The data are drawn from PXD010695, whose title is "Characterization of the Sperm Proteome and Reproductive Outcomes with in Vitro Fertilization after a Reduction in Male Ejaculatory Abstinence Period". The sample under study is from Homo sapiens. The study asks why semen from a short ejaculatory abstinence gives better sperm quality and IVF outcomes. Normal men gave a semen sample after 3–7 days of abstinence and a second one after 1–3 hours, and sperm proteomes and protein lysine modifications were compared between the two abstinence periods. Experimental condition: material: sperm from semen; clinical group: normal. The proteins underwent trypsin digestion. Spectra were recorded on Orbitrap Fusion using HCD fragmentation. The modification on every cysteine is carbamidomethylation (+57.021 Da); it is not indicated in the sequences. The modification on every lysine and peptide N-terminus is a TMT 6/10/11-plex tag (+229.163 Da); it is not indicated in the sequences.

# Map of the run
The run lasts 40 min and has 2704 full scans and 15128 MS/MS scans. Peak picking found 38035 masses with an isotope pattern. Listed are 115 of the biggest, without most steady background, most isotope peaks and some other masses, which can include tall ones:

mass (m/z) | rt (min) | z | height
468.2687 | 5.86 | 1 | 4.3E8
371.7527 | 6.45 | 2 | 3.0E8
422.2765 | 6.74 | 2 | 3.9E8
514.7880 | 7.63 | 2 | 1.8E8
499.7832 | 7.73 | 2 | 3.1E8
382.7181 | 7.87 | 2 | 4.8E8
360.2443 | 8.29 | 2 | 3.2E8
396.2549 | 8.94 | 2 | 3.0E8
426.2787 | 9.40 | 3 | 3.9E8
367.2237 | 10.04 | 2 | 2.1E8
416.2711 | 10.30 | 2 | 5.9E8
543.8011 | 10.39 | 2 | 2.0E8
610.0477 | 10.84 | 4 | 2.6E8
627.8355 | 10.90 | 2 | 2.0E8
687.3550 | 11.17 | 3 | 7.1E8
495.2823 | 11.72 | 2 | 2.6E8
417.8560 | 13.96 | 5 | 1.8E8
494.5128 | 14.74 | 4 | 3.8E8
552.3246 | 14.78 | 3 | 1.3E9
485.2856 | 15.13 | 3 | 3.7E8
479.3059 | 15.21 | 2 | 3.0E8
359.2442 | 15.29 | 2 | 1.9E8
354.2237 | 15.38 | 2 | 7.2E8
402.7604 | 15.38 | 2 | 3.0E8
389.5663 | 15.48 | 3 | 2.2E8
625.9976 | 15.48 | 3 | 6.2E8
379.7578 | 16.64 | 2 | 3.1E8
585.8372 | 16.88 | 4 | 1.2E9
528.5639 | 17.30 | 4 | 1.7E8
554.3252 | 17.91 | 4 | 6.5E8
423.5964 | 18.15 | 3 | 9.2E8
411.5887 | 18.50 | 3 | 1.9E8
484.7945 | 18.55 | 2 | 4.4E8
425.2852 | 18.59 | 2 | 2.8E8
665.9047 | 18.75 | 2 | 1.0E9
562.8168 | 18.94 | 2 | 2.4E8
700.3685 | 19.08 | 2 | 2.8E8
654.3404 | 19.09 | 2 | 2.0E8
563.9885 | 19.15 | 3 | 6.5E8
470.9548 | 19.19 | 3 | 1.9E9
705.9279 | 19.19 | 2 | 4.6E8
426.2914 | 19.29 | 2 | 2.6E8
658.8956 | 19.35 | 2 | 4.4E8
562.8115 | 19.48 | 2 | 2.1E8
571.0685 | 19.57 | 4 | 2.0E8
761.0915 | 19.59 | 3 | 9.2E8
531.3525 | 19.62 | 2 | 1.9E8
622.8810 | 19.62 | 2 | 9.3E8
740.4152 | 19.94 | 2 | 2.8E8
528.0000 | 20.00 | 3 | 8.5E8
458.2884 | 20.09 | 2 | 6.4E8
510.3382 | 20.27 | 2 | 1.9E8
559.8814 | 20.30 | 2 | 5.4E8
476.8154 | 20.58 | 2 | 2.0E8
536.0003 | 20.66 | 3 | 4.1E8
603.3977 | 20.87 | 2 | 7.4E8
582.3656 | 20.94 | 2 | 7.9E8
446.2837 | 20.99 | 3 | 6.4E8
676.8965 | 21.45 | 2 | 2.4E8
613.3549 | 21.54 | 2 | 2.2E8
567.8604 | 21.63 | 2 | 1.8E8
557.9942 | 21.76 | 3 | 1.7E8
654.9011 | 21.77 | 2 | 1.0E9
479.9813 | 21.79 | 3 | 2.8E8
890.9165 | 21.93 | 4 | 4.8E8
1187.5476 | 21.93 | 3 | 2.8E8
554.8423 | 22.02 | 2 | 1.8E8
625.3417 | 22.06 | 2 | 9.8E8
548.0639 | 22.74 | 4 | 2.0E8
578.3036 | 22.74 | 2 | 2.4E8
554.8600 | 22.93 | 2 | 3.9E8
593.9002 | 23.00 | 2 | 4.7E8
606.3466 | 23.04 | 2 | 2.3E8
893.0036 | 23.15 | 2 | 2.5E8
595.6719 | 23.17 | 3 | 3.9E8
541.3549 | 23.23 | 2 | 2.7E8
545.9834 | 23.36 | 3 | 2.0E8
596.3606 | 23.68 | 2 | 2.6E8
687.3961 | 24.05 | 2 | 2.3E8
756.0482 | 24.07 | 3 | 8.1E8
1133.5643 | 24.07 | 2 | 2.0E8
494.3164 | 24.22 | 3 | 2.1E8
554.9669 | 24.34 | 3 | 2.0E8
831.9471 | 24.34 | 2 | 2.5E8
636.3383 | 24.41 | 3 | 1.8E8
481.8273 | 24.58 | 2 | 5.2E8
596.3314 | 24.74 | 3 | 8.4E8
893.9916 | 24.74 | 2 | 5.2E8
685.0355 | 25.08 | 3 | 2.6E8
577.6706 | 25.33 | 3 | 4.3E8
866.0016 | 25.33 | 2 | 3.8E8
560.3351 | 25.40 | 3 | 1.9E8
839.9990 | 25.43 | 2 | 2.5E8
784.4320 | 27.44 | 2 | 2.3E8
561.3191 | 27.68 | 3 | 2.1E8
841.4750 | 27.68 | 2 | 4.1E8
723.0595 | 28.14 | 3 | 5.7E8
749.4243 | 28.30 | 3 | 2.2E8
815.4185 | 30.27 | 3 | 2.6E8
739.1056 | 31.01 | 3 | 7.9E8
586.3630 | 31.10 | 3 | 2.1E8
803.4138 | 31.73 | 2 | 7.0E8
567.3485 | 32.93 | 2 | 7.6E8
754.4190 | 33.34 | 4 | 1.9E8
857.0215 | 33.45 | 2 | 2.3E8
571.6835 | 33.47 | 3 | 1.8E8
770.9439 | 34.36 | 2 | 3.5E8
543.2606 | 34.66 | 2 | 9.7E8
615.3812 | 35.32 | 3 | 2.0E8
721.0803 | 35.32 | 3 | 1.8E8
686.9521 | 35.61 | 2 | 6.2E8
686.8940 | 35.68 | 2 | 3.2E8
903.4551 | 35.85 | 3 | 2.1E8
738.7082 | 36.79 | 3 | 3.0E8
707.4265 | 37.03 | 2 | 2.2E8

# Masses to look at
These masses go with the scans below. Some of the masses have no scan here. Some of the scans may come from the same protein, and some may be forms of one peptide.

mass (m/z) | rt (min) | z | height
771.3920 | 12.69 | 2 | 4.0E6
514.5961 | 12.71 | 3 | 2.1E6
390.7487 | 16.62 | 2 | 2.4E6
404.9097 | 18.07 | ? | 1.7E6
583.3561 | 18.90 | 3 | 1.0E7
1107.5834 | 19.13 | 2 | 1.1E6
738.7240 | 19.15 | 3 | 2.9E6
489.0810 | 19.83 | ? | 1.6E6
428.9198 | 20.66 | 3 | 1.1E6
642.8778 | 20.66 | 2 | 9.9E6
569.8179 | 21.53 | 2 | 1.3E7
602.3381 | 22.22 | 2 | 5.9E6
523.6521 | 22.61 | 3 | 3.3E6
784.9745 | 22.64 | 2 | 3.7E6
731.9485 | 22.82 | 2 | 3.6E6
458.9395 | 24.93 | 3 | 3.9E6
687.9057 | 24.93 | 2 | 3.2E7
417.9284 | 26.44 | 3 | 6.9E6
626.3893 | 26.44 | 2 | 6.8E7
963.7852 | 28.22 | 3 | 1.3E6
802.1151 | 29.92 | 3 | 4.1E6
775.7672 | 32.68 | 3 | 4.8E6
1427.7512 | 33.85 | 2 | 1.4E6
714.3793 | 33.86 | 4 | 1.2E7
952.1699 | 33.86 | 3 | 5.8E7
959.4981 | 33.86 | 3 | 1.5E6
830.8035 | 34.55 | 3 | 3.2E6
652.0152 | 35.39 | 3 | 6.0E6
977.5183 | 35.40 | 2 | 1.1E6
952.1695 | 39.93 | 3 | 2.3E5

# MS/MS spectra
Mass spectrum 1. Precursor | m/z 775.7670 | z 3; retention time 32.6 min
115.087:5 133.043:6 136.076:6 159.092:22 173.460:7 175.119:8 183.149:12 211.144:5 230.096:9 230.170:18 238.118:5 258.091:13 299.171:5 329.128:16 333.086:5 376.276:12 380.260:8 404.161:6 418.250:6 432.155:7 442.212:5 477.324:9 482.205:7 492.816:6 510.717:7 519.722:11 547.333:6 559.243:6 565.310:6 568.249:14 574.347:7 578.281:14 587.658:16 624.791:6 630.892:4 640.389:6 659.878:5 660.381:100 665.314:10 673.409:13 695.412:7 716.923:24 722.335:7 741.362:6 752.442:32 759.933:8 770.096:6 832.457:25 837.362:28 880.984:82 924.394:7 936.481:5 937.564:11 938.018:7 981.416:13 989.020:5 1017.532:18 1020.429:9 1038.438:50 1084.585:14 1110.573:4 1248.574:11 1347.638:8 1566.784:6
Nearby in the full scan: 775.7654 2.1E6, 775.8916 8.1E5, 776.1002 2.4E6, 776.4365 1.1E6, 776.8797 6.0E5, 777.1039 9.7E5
Peptide: TAKPQYLEELENYLR, 0.99
From: Translin-associated factor X-interacting protein 1 (TSNAXIP1, Q2TAA8)
Peak labels:
230.170 cleaved tag
759.933 b9++
380.260 b3++
175.119 y1+
938.018 b12++
695.412 b8++
574.347 b6++
492.816 b5++
1566.784 y12+
770.096 prec-NH3+++
136.076 imm Y
565.310 y4+
936.481 y7+
630.892 b7++

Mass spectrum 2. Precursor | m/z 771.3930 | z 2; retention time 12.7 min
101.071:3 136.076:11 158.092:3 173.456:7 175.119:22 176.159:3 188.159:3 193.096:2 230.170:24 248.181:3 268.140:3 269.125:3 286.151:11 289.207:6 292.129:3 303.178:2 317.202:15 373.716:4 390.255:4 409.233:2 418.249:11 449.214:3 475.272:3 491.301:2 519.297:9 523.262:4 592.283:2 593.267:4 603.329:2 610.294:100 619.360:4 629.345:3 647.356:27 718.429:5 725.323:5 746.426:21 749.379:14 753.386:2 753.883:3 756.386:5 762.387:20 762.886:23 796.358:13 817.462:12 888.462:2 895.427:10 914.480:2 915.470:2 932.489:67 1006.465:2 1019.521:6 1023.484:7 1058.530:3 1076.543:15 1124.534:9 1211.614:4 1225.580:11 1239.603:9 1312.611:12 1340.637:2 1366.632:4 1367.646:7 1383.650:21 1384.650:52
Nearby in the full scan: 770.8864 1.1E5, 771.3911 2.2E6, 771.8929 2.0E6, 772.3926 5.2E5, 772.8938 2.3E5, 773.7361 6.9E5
Peptide: STTQVADSGYQR, 0.99
From: Exocyst complex component 4 (EXOC4, Q96A65)
Peak labels:
610.294 y5+
932.489 b7+
647.356 b4+
230.170 cleaved tag
762.886 prec-H2O++ 13C
175.119 y1+
746.426 b5+
762.387 prec-H2O++
317.202 b1+
1076.543 b9+
796.358 y7+
817.462 b6+
1225.580 y11+
136.076 imm Y
286.151 y2-NH3+
418.249 b2+
895.427 y8+
1124.534 y10+
519.297 b3+
1239.603 b10+
1023.484 y9+
289.207 a1+
1019.521 b8+
725.323 y6+
718.429 a5+
390.255 a2+
619.360 a4+
593.267 y5-NH3+
1211.614 a10+
523.262 y4+
158.092 y1-NH3+
292.129 YQ internal
449.214 y3-NH3+
629.345 b4-H2O+
101.071 imm Q
1058.530 b9-H2O+
303.178 y2+
491.301 a3+
914.480 b7-H2O+
1006.465 y9-NH3+
915.470 b7-NH3+
592.283 y5-H2O+

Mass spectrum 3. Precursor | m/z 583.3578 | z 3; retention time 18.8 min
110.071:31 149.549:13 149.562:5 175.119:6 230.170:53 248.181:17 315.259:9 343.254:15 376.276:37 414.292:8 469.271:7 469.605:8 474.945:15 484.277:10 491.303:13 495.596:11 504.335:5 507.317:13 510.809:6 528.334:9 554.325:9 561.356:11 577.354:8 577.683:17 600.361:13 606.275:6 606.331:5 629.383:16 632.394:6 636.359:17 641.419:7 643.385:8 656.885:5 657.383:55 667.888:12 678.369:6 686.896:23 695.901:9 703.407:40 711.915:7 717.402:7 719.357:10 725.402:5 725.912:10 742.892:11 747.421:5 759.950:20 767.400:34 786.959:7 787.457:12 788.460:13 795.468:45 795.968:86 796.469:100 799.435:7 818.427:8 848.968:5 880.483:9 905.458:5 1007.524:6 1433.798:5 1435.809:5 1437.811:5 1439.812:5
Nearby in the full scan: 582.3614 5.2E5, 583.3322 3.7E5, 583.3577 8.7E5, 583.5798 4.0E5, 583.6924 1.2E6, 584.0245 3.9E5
Peptide: LANISGKDDK, 0.99
From: Cilia-and flagella-associated protein 96 (CFAP96, A7E2U8)
Peak labels:
230.170 cleaved tag
703.407 y9++
376.276 y1+
686.896 b9++
577.683 prec-NH3+++
629.383 b8++
343.254 b1+
491.303 y2+
667.888 y8++
528.334 b3+
315.259 a1+
554.325 y6++
577.354 prec-H2O+++
414.292 b2+
469.605 y9+++ 13C
641.419 b4+
469.271 y9+++
510.809 y5++
606.331 y3+

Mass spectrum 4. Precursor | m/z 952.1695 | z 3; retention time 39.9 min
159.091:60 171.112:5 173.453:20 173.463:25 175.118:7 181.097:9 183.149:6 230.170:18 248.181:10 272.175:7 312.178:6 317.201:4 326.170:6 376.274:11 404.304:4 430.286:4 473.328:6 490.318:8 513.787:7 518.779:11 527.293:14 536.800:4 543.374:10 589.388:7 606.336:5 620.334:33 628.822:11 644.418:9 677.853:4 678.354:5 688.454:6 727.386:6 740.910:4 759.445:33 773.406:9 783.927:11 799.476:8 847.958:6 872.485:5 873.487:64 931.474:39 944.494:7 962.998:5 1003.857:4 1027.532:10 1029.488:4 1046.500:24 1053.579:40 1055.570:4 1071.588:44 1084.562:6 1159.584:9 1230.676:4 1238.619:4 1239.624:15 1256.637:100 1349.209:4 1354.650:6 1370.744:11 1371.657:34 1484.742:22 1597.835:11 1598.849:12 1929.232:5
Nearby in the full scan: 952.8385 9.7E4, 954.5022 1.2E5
Peptide: SILTDNPTWIIDPIDGTTNFVHR, 0.99
From: Inositol monophosphatase 1 (IMPA1, P29218)
Peak labels:
1256.637 y11+
873.487 b6+
159.091 imm W
1071.588 b8+
1053.579 b8-H2O+
931.474 y8+
1371.657 y12+
759.445 b5+
1046.500 y9+
1484.742 y13+
230.170 cleaved tag
1598.849 b12+
628.822 y11++
1597.835 y14+
1370.744 b10+
543.374 b3+
644.418 b4+
773.406 y6+
1159.584 y10+
175.118 y1+
312.178 y2+
326.170 IDP internal
1354.650 y12-NH3+
430.286 b2+
1238.619 y11-H2O+
317.201 b1+

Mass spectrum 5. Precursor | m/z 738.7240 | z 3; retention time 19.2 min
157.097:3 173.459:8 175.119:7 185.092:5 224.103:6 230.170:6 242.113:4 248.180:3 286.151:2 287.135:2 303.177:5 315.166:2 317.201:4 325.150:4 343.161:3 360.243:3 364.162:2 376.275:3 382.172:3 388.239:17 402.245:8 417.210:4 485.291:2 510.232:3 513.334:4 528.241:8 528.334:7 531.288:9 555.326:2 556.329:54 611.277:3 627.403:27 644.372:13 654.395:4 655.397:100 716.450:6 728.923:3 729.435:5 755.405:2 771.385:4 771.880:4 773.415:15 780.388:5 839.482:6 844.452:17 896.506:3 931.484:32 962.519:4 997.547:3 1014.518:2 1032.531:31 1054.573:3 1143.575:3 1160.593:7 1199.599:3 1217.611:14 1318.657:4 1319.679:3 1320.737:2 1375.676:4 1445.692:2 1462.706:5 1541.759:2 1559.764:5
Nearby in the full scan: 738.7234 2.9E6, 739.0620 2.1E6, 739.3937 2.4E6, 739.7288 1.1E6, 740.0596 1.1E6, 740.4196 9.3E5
Peptide: SAPAVPSGTGQTSAELEVQR, 0.99
From: Spondin-2 (SPON2, Q9BUD6)
Peak labels:
655.397 b5+
556.329 b4+
931.484 y8+
1032.531 y9+
627.403 a5+
844.452 y7+
388.239 b2+
773.415 y6+
1217.611 y11+
644.372 y5+
531.288 y4+
402.245 y3+
528.241 PSGTGQ internal
528.334 a4+
1160.593 y10+
175.119 y1+
224.103 PSG-H2O internal
839.482 b7+
230.170 cleaved tag
780.388 y15++
1462.706 y14+
185.092 PS internal
1559.764 y15+
303.177 y2+
242.113 PSG internal
771.880 y15-NH3++
1318.657 y12+
1375.676 y13+
771.385 y15-H2O++
317.201 b1+
343.161 PSGT internal
1054.573 b10+
997.547 b9+
1199.599 y11-H2O+
157.097 PS-CO internal
896.506 b8+
360.243 a2+
485.291 b3+
1445.692 y14-NH3+
1541.759 y15-H2O+
286.151 y2-NH3+
287.135 TGQ internal
755.405 y6-H2O+
1014.518 y9-H2O+

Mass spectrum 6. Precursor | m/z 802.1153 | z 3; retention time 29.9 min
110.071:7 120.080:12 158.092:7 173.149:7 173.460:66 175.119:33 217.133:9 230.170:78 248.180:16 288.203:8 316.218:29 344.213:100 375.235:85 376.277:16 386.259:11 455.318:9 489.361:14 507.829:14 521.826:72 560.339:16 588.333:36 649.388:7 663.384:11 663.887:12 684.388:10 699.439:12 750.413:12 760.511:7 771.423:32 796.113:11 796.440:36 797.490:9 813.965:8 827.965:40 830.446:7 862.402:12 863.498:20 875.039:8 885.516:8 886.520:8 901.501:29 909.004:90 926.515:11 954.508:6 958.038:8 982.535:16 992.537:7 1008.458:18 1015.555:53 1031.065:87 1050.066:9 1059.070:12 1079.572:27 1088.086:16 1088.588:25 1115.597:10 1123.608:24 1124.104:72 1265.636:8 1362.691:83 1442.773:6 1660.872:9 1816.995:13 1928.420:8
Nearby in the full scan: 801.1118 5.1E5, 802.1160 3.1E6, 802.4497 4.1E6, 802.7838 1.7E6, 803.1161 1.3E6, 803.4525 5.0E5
Peptide: NPFPKPGESEIFIDSIR, 0.99
From: Leucine-rich repeat-containing protein 18 (LRRC18, Q8N456)
Peak labels:
344.213 b1+
909.004 y14++
1031.065 y16++
375.235 y3+
1362.691 y12+
230.170 cleaved tag
521.826 b5++
1015.555 b14++
827.965 b11++
588.333 b3+
796.440 prec-NH3+++
175.119 y1+
771.423 b10++
901.501 b12++
316.218 a1+
1079.572 y9+
863.498 y7+
982.535 y15++
560.339 a3+
1816.995 y14+
120.080 imm F
1059.070 b15++
699.439 PFPK internal
663.887 b8++ 13C
750.413 y6+
796.113 prec-H2O+++
663.384 b8++
455.318 PK internal
1050.066 b15-H2O++
1265.636 y11+
958.038 b13++
288.203 y2+
158.092 y1-NH3+
992.537 y8+

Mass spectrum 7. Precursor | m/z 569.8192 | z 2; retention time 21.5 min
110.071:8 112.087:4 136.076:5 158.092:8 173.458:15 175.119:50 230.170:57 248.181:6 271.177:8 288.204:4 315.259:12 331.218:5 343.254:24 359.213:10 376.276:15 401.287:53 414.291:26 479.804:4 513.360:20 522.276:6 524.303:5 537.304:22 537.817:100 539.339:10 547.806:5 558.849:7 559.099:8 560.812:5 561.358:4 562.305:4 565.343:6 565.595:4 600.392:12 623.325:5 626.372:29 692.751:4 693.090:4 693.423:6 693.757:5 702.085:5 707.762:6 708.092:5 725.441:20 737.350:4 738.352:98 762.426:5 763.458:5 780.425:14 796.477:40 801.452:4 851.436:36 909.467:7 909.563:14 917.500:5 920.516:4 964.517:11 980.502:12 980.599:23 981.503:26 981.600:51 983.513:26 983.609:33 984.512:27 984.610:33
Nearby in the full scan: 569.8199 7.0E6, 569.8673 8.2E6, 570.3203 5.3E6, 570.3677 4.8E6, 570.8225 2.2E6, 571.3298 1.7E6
Peptide: EYTDIIR, 0.99
From: Ubiquitin-conjugating enzyme E2 R1 (CDC34, P49427)
Peak labels:
738.352 b4+
230.170 cleaved tag
401.287 y3+
175.119 y1+
851.436 b5+
780.425 y6+
964.517 b6+
359.213 b1+
158.092 y1-NH3+
271.177 y2-NH3+
522.276 b2+
136.076 imm Y
331.218 a1+
560.812 prec-H2O++
623.325 b3+
112.087 imm R-NH3
288.204 y2+

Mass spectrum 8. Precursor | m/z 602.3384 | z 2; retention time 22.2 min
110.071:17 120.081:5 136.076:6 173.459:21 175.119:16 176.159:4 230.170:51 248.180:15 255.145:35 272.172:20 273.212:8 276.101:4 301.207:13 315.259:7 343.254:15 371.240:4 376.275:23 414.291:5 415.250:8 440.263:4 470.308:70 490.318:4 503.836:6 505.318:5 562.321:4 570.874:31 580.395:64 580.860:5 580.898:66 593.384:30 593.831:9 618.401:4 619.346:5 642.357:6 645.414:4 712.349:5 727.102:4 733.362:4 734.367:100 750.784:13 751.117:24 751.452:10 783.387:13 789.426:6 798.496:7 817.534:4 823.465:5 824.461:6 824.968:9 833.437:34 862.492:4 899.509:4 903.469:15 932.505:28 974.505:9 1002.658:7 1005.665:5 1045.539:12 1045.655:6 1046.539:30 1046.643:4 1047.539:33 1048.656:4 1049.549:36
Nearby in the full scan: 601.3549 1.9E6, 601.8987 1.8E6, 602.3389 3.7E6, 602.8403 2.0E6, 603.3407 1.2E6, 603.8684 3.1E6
Peptide: ANFGDVVPR, 0.99
From: Translin-associated factor X-interacting protein 1 (TSNAXIP1, Q2TAA8)
Peak labels:
734.367 b5+
470.308 y4+
230.170 cleaved tag
255.145 y2-NH3+
833.437 b6+
932.505 b7+
272.172 y2+
175.119 y1+
903.469 y8+
301.207 b1+
593.831 prec-NH3++
273.212 a1+
415.250 b2+
789.426 y7+
642.357 y6+
120.081 imm F
619.346 b4+
371.240 y3+
562.321 b3+

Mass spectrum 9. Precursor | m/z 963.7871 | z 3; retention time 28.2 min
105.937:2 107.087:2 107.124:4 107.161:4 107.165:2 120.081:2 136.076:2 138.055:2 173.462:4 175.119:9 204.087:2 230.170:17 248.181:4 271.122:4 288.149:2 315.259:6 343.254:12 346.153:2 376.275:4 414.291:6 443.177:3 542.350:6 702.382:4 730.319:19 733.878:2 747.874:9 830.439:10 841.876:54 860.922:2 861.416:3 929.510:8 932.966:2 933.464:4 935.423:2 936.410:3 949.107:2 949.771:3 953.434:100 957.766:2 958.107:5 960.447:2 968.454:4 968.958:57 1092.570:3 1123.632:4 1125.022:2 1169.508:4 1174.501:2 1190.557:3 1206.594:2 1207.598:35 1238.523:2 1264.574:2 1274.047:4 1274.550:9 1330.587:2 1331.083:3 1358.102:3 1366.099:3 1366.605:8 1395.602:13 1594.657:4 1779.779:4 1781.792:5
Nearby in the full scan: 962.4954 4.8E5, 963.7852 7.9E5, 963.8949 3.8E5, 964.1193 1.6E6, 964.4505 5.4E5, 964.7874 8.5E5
Peptide: LAQCQVYDMRPETDPQSMFGMR, 0.99
From: Nuclear pore complex protein Nup205 (NUP205, Q92621)
Peak labels:
953.434 y8+
968.958 b14++
841.876 y14++
1207.598 b8+
230.170 cleaved tag
1395.602 y12+
343.254 b1+
830.439 b5+
747.874 b10++
1274.550 y21++ 13C
175.119 y1+
929.510 b6+
414.291 b2+
542.350 b3+
315.259 a1+
958.107 prec-NH3+++
1274.047 y21++
1169.508 y10+
702.382 b4+
936.410 y8-NH3+
1190.557 b18++
1092.570 b7+
861.416 b12++ 13C
443.177 PETD internal
1238.523 y20++
1174.501 y19++
860.922 b12++
1125.022 b17++
120.081 imm F
346.153 y3-NH3+
960.447 b14-NH3++
288.149 y2-H2O+
136.076 imm Y
935.423 y8-H2O+

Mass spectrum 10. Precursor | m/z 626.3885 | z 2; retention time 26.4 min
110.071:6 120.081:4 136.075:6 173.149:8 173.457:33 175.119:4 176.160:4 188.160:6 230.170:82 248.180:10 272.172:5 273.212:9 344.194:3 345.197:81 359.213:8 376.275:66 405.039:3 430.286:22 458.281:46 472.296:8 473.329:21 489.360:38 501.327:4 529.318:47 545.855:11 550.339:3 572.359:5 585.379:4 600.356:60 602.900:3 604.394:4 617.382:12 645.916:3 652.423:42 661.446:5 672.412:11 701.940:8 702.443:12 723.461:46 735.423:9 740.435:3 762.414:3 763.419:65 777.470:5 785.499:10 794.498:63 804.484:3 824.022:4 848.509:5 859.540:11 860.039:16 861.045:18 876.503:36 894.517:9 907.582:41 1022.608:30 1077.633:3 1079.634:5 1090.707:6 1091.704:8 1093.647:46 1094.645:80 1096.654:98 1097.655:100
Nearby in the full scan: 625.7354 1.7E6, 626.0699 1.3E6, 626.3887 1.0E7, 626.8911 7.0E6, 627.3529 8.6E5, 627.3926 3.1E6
Peptide: DIAAYIK, 0.99
From: Dynein light chain 2, cytoplasmic (DYNLL2, Q96FJ2)
Peak labels:
230.170 cleaved tag
345.197 b1+
376.275 y1+
763.419 b5+
794.498 y5+
600.356 b4+
529.318 b3+
458.281 b2+
723.461 y4+
652.423 y3+
907.582 y6+
489.360 y2+
876.503 b6+
430.286 a2+
617.382 prec-H2O++
735.423 a5+
136.075 imm Y
572.359 a4+
848.509 a6+
777.470 y5-NH3+
501.327 a3+
Probably mixed in: ELISLPYKPK/3 at m/z 625.74, with b2+ 472.296, y2+ 473.329, b3+ 585.379, b4+ 672.412, b5+ 785.499, y5+ 1090.707

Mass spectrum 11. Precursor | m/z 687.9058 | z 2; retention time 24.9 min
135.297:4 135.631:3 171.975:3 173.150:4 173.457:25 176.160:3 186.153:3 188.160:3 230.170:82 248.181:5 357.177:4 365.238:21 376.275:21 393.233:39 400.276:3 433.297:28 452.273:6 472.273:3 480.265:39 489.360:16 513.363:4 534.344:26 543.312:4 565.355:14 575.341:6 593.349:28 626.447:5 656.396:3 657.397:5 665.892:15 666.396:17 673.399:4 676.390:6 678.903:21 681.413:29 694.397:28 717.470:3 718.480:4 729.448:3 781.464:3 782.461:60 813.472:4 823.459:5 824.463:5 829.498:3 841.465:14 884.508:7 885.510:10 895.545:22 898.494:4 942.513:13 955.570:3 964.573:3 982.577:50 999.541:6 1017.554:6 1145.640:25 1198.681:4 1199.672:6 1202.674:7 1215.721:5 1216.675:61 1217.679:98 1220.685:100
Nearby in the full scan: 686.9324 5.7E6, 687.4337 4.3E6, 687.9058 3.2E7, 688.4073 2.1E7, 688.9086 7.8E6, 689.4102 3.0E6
Peptide: YSITFTGK, 0.99
From: Spondin-2 (SPON2, Q9BUD6)
Peak labels:
230.170 cleaved tag
782.461 y5+
982.577 y7+
393.233 b1+
480.265 b2+
681.413 y4+
593.349 b3+
694.397 b4+
433.297 y2+
534.344 y3+
895.545 y6+
365.238 a1+
678.903 prec-H2O++
376.275 y1+
841.465 b5+
565.355 a3+
942.513 b6+
999.541 b7+
575.341 b3-H2O+
676.390 b4-H2O+
452.273 a2+
824.463 b5-H2O+ 13C
823.459 b5-H2O+
813.472 a5+
964.573 y7-H2O+

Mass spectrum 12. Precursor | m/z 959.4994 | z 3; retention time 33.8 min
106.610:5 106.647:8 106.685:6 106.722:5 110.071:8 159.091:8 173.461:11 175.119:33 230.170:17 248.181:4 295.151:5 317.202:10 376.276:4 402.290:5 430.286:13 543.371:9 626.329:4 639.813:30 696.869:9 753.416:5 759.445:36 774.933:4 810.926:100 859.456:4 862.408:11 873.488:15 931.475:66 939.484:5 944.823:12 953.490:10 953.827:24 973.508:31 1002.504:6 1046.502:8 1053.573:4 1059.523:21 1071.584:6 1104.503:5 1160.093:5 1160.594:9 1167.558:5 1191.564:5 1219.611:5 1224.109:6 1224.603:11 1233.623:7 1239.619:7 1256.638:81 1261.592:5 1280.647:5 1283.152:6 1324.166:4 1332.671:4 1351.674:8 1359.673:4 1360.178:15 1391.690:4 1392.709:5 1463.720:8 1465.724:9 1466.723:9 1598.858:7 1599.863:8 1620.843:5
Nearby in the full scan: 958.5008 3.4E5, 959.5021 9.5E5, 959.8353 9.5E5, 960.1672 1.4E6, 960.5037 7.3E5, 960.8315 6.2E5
Peptide: unassigned

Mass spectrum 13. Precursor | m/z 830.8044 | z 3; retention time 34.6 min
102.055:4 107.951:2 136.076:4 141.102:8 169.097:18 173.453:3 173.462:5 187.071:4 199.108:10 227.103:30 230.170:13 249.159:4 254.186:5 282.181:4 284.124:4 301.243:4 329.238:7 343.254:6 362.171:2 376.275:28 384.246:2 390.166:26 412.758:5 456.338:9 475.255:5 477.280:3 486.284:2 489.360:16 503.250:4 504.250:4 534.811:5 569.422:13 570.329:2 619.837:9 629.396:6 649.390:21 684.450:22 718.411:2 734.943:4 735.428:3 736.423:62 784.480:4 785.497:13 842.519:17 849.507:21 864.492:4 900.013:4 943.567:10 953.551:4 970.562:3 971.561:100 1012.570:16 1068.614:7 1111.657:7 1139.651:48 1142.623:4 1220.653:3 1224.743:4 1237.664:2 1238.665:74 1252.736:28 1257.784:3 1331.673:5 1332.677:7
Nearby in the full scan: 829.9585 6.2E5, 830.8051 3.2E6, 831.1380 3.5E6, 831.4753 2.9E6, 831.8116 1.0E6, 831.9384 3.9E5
Peptide: ILIDTGEPAIPEYISCLK, 0.99
From: Endoribonuclease LACTB2 (LACTB2, Q53H82)
Peak labels:
971.561 b7+
1238.665 y8+
736.423 y4+
1139.651 b9+
227.103 EP internal
376.275 y1+
1252.736 b10+
390.166 PEY internal
684.450 b4+
849.507 y5+
649.390 y3+
169.097 PA internal
842.519 b6+
489.360 y2+
1012.570 y6+
230.170 cleaved tag
785.497 b5+
569.422 b3+
943.567 a7+
199.108 EP-CO internal
456.338 b2+
619.837 y8++
141.102 PA-CO internal
1111.657 a9+
1068.614 b8+
343.254 b1+
282.181 PAI internal
1224.743 a10+
503.250 IPEY internal
136.076 imm Y
187.071 GE internal
953.551 b7-H2O+
102.055 imm E
284.124 GEP internal
1220.653 y8-H2O+
718.411 y4-H2O+

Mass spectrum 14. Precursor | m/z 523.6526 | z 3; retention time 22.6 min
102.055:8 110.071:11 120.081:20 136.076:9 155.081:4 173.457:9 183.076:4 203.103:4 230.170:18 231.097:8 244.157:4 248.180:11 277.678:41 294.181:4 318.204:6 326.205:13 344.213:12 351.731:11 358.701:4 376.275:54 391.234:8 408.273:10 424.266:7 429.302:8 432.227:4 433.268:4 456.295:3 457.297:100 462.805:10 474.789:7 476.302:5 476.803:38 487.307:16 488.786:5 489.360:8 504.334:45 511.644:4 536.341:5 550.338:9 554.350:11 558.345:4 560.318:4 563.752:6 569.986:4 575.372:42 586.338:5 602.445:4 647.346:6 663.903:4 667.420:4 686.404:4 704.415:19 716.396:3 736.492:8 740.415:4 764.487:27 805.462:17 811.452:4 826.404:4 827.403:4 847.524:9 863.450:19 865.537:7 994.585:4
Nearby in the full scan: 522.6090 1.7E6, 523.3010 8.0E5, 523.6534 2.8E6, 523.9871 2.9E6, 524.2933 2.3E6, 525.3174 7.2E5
Peptide: NLPPLTEAQK, 0.99
From: COP9 signalosome complex subunit 7a (COPS7A, Q9UBW8)
Peak labels:
457.297 b2+
376.275 y1+
504.334 y2+
575.372 y3+
764.487 b5+
704.415 y4+
230.170 cleaved tag
805.462 y5+
487.307 y2-NH3+
344.213 b1+
554.350 b3+
847.524 b6-H2O+
231.097 TE internal
429.302 a2+
102.055 imm E
736.492 a5+
865.537 b6+
536.341 b3-H2O+
203.103 TE-CO internal
558.345 y3-NH3+
686.404 y4-H2O+
244.157 y2-NH3++
994.585 b7+

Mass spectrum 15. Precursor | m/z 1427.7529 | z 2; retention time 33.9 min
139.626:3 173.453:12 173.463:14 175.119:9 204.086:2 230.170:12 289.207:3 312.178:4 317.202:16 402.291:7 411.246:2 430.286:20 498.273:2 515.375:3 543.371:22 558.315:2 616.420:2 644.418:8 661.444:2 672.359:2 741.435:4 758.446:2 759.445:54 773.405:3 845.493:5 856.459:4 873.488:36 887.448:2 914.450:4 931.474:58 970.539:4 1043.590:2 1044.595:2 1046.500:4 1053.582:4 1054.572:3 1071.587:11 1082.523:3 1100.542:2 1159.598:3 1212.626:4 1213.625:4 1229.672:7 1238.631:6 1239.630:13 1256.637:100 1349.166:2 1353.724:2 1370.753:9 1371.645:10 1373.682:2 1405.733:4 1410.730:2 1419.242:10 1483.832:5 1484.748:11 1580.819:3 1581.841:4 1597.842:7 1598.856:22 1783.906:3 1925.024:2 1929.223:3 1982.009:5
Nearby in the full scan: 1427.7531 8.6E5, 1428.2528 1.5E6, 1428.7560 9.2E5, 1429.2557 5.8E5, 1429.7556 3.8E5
The same neutral mass as scan 4, in a different charge state, but 6 min earlier. The peaks in common include scan 4's y1+, y2+, y6+, y8+, y9+, y11+, y13+ and y14+.
Peptide: SILTDNPTWIIDPIDGTTNFVHR, 0.99
From: Inositol monophosphatase 1 (IMPA1, P29218)
Peak labels:
1256.637 y11+
931.474 y8+
759.445 b5+
873.488 b6+
1598.856 b12+
543.371 b3+
430.286 b2+
317.202 b1+
230.170 cleaved tag
1484.748 y13+
1071.587 b8+
1419.242 prec-NH3++
1370.753 b10+
175.119 y1+
644.418 b4+
1597.842 y14+
402.291 a2+
1238.631 y11-H2O+
845.493 a6+
1982.009 y17+
1483.832 b11+
1053.582 b8-H2O+
856.459 b6-NH3+
1046.500 y9+
914.450 y8-NH3+
970.539 b7+
1581.841 b12-NH3+
312.178 y2+
741.435 b5-H2O+
289.207 a1+
1580.819 y14-NH3+
1783.906 y15+
515.375 a3+
773.405 y6+
1353.724 b10-NH3+
1044.595 a8+ 13C
411.246 y3+
1043.590 a8+
672.359 y5+
558.315 y4+
616.420 a4+
498.273 PTWI internal

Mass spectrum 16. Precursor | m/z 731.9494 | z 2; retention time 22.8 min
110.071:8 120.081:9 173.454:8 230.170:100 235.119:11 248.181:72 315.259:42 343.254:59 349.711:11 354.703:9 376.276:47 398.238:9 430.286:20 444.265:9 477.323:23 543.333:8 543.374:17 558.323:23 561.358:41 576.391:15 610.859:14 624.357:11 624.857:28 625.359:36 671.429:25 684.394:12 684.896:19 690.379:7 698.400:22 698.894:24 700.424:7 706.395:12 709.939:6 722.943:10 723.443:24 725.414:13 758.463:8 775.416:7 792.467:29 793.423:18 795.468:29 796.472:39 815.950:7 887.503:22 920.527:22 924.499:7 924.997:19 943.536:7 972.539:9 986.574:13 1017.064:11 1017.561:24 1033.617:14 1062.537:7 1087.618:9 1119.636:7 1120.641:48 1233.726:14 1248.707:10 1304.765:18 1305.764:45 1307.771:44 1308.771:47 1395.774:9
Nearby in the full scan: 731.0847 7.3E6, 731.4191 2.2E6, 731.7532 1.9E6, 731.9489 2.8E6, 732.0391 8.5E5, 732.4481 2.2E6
Peptide: ISLQSEVTK, 0.99
From: Translin-associated factor X-interacting protein 1 (TSNAXIP1, Q2TAA8)
Peak labels:
230.170 cleaved tag
343.254 b1+
1120.641 y8+
376.276 y1+
315.259 a1+
792.467 y5+
671.429 b4+
477.323 y2+
920.527 y6+
887.503 b6+
430.286 b2+
543.374 b3+
576.391 y3+
1033.617 y7+
986.574 b7+
722.943 prec-H2O++
1087.618 b8+
758.463 b5+

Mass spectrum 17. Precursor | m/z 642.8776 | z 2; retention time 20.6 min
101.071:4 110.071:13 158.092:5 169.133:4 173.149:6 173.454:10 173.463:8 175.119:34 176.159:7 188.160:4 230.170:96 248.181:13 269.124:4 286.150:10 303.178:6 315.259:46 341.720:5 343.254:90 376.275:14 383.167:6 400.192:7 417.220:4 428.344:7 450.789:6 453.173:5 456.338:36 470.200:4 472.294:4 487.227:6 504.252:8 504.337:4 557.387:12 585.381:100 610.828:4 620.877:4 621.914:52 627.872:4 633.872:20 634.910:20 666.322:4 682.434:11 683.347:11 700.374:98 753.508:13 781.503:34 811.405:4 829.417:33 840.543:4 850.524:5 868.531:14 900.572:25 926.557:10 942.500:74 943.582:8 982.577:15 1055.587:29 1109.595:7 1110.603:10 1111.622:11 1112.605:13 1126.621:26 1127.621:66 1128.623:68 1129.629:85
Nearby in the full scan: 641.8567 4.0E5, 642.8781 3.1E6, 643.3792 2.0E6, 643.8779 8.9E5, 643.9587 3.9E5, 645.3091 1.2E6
Peptide: LLEPVSNQR, 0.99
From: Carboxypeptidase A5 (CPA5, Q8WXQ8)
Peak labels:
585.381 b3+
700.374 y6+
230.170 cleaved tag
343.254 b1+
942.500 y8+
315.259 a1+
456.338 b2+
175.119 y1+
781.503 b5+
829.417 y7+
633.872 prec-H2O++
982.577 b7+
868.531 b6+
753.508 a5+
557.387 a3+
683.347 y6-NH3+
682.434 b4+
286.150 y2-NH3+
504.252 y4+
400.192 y3-NH3+
428.344 a2+
303.178 y2+
487.227 y4-NH3+
850.524 b6-H2O+
158.092 y1-NH3+
811.405 y7-H2O+
101.071 imm Q
417.220 y3+
840.543 a6+

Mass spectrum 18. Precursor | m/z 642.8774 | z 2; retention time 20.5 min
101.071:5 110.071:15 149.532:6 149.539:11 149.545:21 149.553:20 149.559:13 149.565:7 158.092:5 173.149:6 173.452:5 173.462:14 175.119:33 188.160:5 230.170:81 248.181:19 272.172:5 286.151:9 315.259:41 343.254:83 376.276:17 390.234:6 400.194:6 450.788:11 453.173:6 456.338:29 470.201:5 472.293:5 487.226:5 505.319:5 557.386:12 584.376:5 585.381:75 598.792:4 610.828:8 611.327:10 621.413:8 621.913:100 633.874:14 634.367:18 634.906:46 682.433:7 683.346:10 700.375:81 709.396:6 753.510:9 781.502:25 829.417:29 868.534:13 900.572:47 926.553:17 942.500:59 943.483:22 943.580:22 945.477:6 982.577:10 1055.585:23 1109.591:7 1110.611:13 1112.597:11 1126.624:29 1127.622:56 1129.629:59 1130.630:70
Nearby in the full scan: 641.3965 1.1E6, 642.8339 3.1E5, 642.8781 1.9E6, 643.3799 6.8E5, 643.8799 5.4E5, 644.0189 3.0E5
Same precursor as scan 17 and at about the same time. Recurring here: scan 17's b4+, b5+, b6+, b7+, y1+, y6+, y7+ and y8+.
Peptide: LLEPVSNQR, 0.99
From: Carboxypeptidase A5 (CPA5, Q8WXQ8)
Peak labels:
343.254 b1+
700.375 y6+
230.170 cleaved tag
585.381 b3+
942.500 y8+
315.259 a1+
175.119 y1+
456.338 b2+
829.417 y7+
781.502 b5+
634.367 prec-NH3++
633.874 prec-H2O++
868.534 b6+
557.386 a3+
683.346 y6-NH3+
982.577 b7+
753.510 a5+
286.151 y2-NH3+
682.433 b4+
400.194 y3-NH3+
487.226 y4-NH3+
101.071 imm Q
158.092 y1-NH3+

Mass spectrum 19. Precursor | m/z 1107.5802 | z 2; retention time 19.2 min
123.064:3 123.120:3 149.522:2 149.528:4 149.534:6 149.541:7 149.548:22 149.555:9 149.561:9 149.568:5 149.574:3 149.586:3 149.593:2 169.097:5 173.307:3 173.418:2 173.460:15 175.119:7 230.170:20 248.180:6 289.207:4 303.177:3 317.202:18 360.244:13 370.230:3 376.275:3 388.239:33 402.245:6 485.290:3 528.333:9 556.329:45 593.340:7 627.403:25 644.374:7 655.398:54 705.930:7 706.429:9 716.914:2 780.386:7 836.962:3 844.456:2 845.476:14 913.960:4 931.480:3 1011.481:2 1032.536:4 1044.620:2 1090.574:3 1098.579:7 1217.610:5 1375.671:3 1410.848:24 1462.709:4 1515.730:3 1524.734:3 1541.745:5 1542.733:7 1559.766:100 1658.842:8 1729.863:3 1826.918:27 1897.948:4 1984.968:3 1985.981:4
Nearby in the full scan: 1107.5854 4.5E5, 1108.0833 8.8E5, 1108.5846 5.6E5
Same neutral mass as scan 5, in a different charge state and at about the same time. Recurring here: that scan's y7+, y8+, y9+, y11+, y13+, y14+, y15+ and y15++.
Peptide: SAPAVPSGTGQTSAELEVQR, 0.99
From: Spondin-2 (SPON2, Q9BUD6)
Peak labels:
1559.766 y15+
655.398 b5+
556.329 b4+
388.239 b2+
1826.918 y18+
627.403 a5+
230.170 cleaved tag
317.202 b1+
360.244 a2+
528.333 a4+
1658.842 y16+
1098.579 prec-H2O++
175.119 y1+
780.386 y15++
644.374 y5+
1542.733 y15-NH3+
402.245 y3+
169.097 AP internal
1541.745 y15-H2O+
1217.610 y11+
1897.948 y19+
1032.536 y9+
1462.709 y14+
289.207 a1+
913.960 y18++
370.230 b2-H2O+
1375.671 y13+
1729.863 y17+
931.480 y8+
303.177 y2+
485.290 b3+
844.456 y7+

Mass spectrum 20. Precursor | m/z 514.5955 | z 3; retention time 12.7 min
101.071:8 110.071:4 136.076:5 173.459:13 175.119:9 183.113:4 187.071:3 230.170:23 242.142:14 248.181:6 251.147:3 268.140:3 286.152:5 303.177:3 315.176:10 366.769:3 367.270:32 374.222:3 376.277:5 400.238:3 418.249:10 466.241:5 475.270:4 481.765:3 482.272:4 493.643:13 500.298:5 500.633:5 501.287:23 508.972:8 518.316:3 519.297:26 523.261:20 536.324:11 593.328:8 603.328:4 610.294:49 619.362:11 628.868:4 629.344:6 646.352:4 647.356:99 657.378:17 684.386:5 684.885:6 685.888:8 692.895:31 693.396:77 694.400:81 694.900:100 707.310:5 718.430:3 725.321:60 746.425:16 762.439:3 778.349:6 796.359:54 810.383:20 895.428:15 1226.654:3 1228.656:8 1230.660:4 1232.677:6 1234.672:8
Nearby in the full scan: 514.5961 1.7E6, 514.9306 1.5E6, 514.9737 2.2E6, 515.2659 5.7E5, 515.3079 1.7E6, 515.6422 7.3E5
The same neutral mass as scan 2, in a different charge state and at about the same time. Shared peaks include scan 2's b5+, y1+, y2+, y4+, y5+, y6+, y7+ and y8+.
Peptide: STTQVADSGYQR, 0.99
From: Exocyst complex component 4 (EXOC4, Q96A65)
Peak labels:
647.356 b4+
725.321 y6+
796.359 y7+
610.294 y5+
519.297 b3+
501.287 b3-H2O+
230.170 cleaved tag
523.261 y4+
746.425 b5+
895.428 y8+
619.362 a4+
418.249 b2+
175.119 y1+
101.071 imm Q
629.344 b4-H2O+
778.349 y7-H2O+
466.241 y3+
707.310 y6-H2O+
136.076 imm Y
286.152 y2-NH3+
718.430 a5+
303.177 y2+
400.238 b2-H2O+
187.071 AD internal

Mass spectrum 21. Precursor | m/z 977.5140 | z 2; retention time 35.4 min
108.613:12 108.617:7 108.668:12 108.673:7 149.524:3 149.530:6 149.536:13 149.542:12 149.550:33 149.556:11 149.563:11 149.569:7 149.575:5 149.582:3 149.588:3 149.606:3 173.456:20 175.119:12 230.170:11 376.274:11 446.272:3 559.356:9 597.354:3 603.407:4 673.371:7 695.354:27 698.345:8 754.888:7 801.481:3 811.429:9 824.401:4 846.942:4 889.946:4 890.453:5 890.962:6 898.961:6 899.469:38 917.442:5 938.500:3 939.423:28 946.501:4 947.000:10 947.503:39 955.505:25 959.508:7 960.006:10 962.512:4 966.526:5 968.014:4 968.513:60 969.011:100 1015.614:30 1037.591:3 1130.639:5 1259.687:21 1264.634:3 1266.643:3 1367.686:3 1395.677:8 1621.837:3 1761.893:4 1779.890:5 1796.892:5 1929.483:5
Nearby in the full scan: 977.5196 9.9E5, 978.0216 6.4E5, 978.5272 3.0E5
Peptide: GLGTDEDTLIEILASR with a sodium ion in place of a proton (+21.982 Da); the site is not settled, 0.90
From: Annexin A1 (ANXA1, P04083)
Peak labels:
969.011 prec-NH3++
968.513 prec-H2O++
1015.614 y9+
939.423 b7+
695.354 b5+
1259.687 y11+
175.119 y1+
230.170 cleaved tag
559.356 y5+
1395.677 b11+
1130.639 y10+
824.401 b6+
1761.893 b15-H2O+
446.272 y4+
801.481 y7+
1266.643 b10+
1621.837 b13+
1367.686 a11+

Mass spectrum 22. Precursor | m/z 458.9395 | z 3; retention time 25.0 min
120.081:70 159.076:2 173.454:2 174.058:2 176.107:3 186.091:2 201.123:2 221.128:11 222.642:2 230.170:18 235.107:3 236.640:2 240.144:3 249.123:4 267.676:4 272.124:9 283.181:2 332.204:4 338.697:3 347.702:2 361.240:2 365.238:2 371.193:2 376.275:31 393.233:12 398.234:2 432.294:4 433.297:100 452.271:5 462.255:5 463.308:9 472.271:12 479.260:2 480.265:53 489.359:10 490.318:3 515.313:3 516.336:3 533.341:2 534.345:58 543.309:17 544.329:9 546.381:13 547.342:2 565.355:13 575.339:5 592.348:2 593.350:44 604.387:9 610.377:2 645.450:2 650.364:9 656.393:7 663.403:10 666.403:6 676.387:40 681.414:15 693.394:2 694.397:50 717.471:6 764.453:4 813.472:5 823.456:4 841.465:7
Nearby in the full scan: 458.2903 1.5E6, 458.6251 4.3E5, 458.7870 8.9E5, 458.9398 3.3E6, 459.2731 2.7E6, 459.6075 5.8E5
Same neutral mass as scan 11, in a different charge state and at about the same time. The peaks in common include that scan's b2+, b3+, b4+, b5+, y1+, y2+, y3+ and y4+.
Peptide: YSITFTGK, 0.99
From: Spondin-2 (SPON2, Q9BUD6)
Peak labels:
433.297 y2+
120.081 imm F
534.345 y3+
480.265 b2+
694.397 b4+
593.350 b3+
676.387 b4-H2O+
376.275 y1+
230.170 cleaved tag
681.414 y4+
565.355 a3+
393.233 b1+
221.128 TF-CO internal
663.403 y4-H2O+
841.465 b5+
666.403 a4+
575.339 b3-H2O+
462.255 b2-H2O+
813.472 a5+
452.271 a2+
249.123 TF internal
332.204 y4-H2O++
764.453 y5-H2O+
823.456 b5-H2O+
267.676 y3++
516.336 y3-H2O+
365.238 a1+
201.123 SI internal
159.076 TG internal

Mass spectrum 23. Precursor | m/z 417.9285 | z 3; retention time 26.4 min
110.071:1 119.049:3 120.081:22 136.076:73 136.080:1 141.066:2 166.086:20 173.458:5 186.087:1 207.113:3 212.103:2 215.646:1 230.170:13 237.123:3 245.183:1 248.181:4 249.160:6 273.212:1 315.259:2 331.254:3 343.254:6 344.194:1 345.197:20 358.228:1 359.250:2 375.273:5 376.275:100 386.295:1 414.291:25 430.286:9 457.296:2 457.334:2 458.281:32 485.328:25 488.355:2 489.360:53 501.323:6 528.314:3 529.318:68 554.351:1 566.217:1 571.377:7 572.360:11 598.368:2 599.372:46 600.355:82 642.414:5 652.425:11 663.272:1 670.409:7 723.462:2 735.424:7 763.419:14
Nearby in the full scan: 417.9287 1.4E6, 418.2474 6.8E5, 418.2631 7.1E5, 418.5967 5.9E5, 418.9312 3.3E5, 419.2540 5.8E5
Same neutral mass as scan 10, in a different charge state and at about the same time. Recurring here: scan 10's b2+, b3+, b4+, b5+, y1+, y2+, y3+ and y4+.
Peptide: DIAAYIK, 0.99
From: Dynein light chain 2, cytoplasmic (DYNLL2, Q96FJ2)
Peak labels:
376.275 y1+
600.355 b4+
136.076 imm Y
529.318 b3+
489.360 y2+
458.281 b2+
345.197 b1+
763.419 b5+
230.170 cleaved tag
652.425 y3+
572.360 a4+
430.286 a2+
735.424 a5+
501.323 a3+
723.462 y4+
359.250 y1-NH3+
245.183 y2++

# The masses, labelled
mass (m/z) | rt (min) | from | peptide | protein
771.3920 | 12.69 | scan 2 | STTQVADSGYQR | EXOC4
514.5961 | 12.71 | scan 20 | STTQVADSGYQR | EXOC4
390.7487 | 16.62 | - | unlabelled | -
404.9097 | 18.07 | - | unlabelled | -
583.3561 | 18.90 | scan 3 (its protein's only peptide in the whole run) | LANISGKDDK | CFAP96 (rests on one peptide)
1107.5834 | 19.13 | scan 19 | SAPAVPSGTGQTSAELEVQR | SPON2
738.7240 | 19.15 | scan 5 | SAPAVPSGTGQTSAELEVQR | SPON2
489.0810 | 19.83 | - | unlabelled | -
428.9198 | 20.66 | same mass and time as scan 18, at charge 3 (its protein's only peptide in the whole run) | LLEPVSNQR | CPA5 (rests on one peptide)
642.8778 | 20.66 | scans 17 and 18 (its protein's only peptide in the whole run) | LLEPVSNQR | CPA5 (rests on one peptide)
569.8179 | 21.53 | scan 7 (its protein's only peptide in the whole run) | EYTDIIR | CDC34 (rests on one peptide)
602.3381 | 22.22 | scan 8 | ANFGDVVPR | TSNAXIP1
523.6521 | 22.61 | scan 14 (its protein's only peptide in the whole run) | NLPPLTEAQK | COPS7A (rests on one peptide)
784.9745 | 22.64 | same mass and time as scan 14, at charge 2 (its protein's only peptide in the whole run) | NLPPLTEAQK | COPS7A (rests on one peptide)
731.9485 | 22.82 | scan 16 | ISLQSEVTK | TSNAXIP1
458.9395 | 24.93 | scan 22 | YSITFTGK | SPON2
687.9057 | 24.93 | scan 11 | YSITFTGK | SPON2
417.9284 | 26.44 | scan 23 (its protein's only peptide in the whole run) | DIAAYIK | DYNLL2 (rests on one peptide)
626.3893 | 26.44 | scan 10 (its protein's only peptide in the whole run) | DIAAYIK | DYNLL2 (rests on one peptide)
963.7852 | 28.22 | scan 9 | LAQCQVYDMRPETDPQSMFGMR | NUP205
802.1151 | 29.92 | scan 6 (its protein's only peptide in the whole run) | NPFPKPGESEIFIDSIR | LRRC18 (rests on one peptide)
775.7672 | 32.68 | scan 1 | TAKPQYLEELENYLR | TSNAXIP1
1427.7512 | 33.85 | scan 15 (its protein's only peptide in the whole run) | SILTDNPTWIIDPIDGTTNFVHR | IMPA1 (rests on one peptide)
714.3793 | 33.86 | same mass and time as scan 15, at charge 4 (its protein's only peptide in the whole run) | SILTDNPTWIIDPIDGTTNFVHR | IMPA1 (rests on one peptide)
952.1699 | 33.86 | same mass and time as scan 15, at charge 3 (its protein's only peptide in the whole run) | SILTDNPTWIIDPIDGTTNFVHR | IMPA1 (rests on one peptide)
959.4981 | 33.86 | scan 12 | unlabelled | -
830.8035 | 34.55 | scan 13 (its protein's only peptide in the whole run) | ILIDTGEPAIPEYISCLK | LACTB2 (rests on one peptide)
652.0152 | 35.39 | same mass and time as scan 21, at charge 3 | GLGTDEDTLIEILASR, carrying a sodium ion in place of a proton (+21.982 Da) at an undetermined site | ANXA1
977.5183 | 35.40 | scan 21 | GLGTDEDTLIEILASR, carrying a sodium ion in place of a proton (+21.982 Da) at an undetermined site | ANXA1
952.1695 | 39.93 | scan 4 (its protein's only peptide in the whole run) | SILTDNPTWIIDPIDGTTNFVHR | IMPA1 (rests on one peptide)

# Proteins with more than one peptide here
- Scans 1, 8 and 16: 3 peptides of Translin-associated factor X-interacting protein 1 (TSNAXIP1, Q2TAA8). These scans cover residues 42-56, 167-175 and 250-258 of its 658 residues.
- Scans 5, 11, 19 and 22: 2 peptides of Spondin-2 (SPON2, Q9BUD6). These scans cover residues 43-50 and 125-144 of its 331 residues.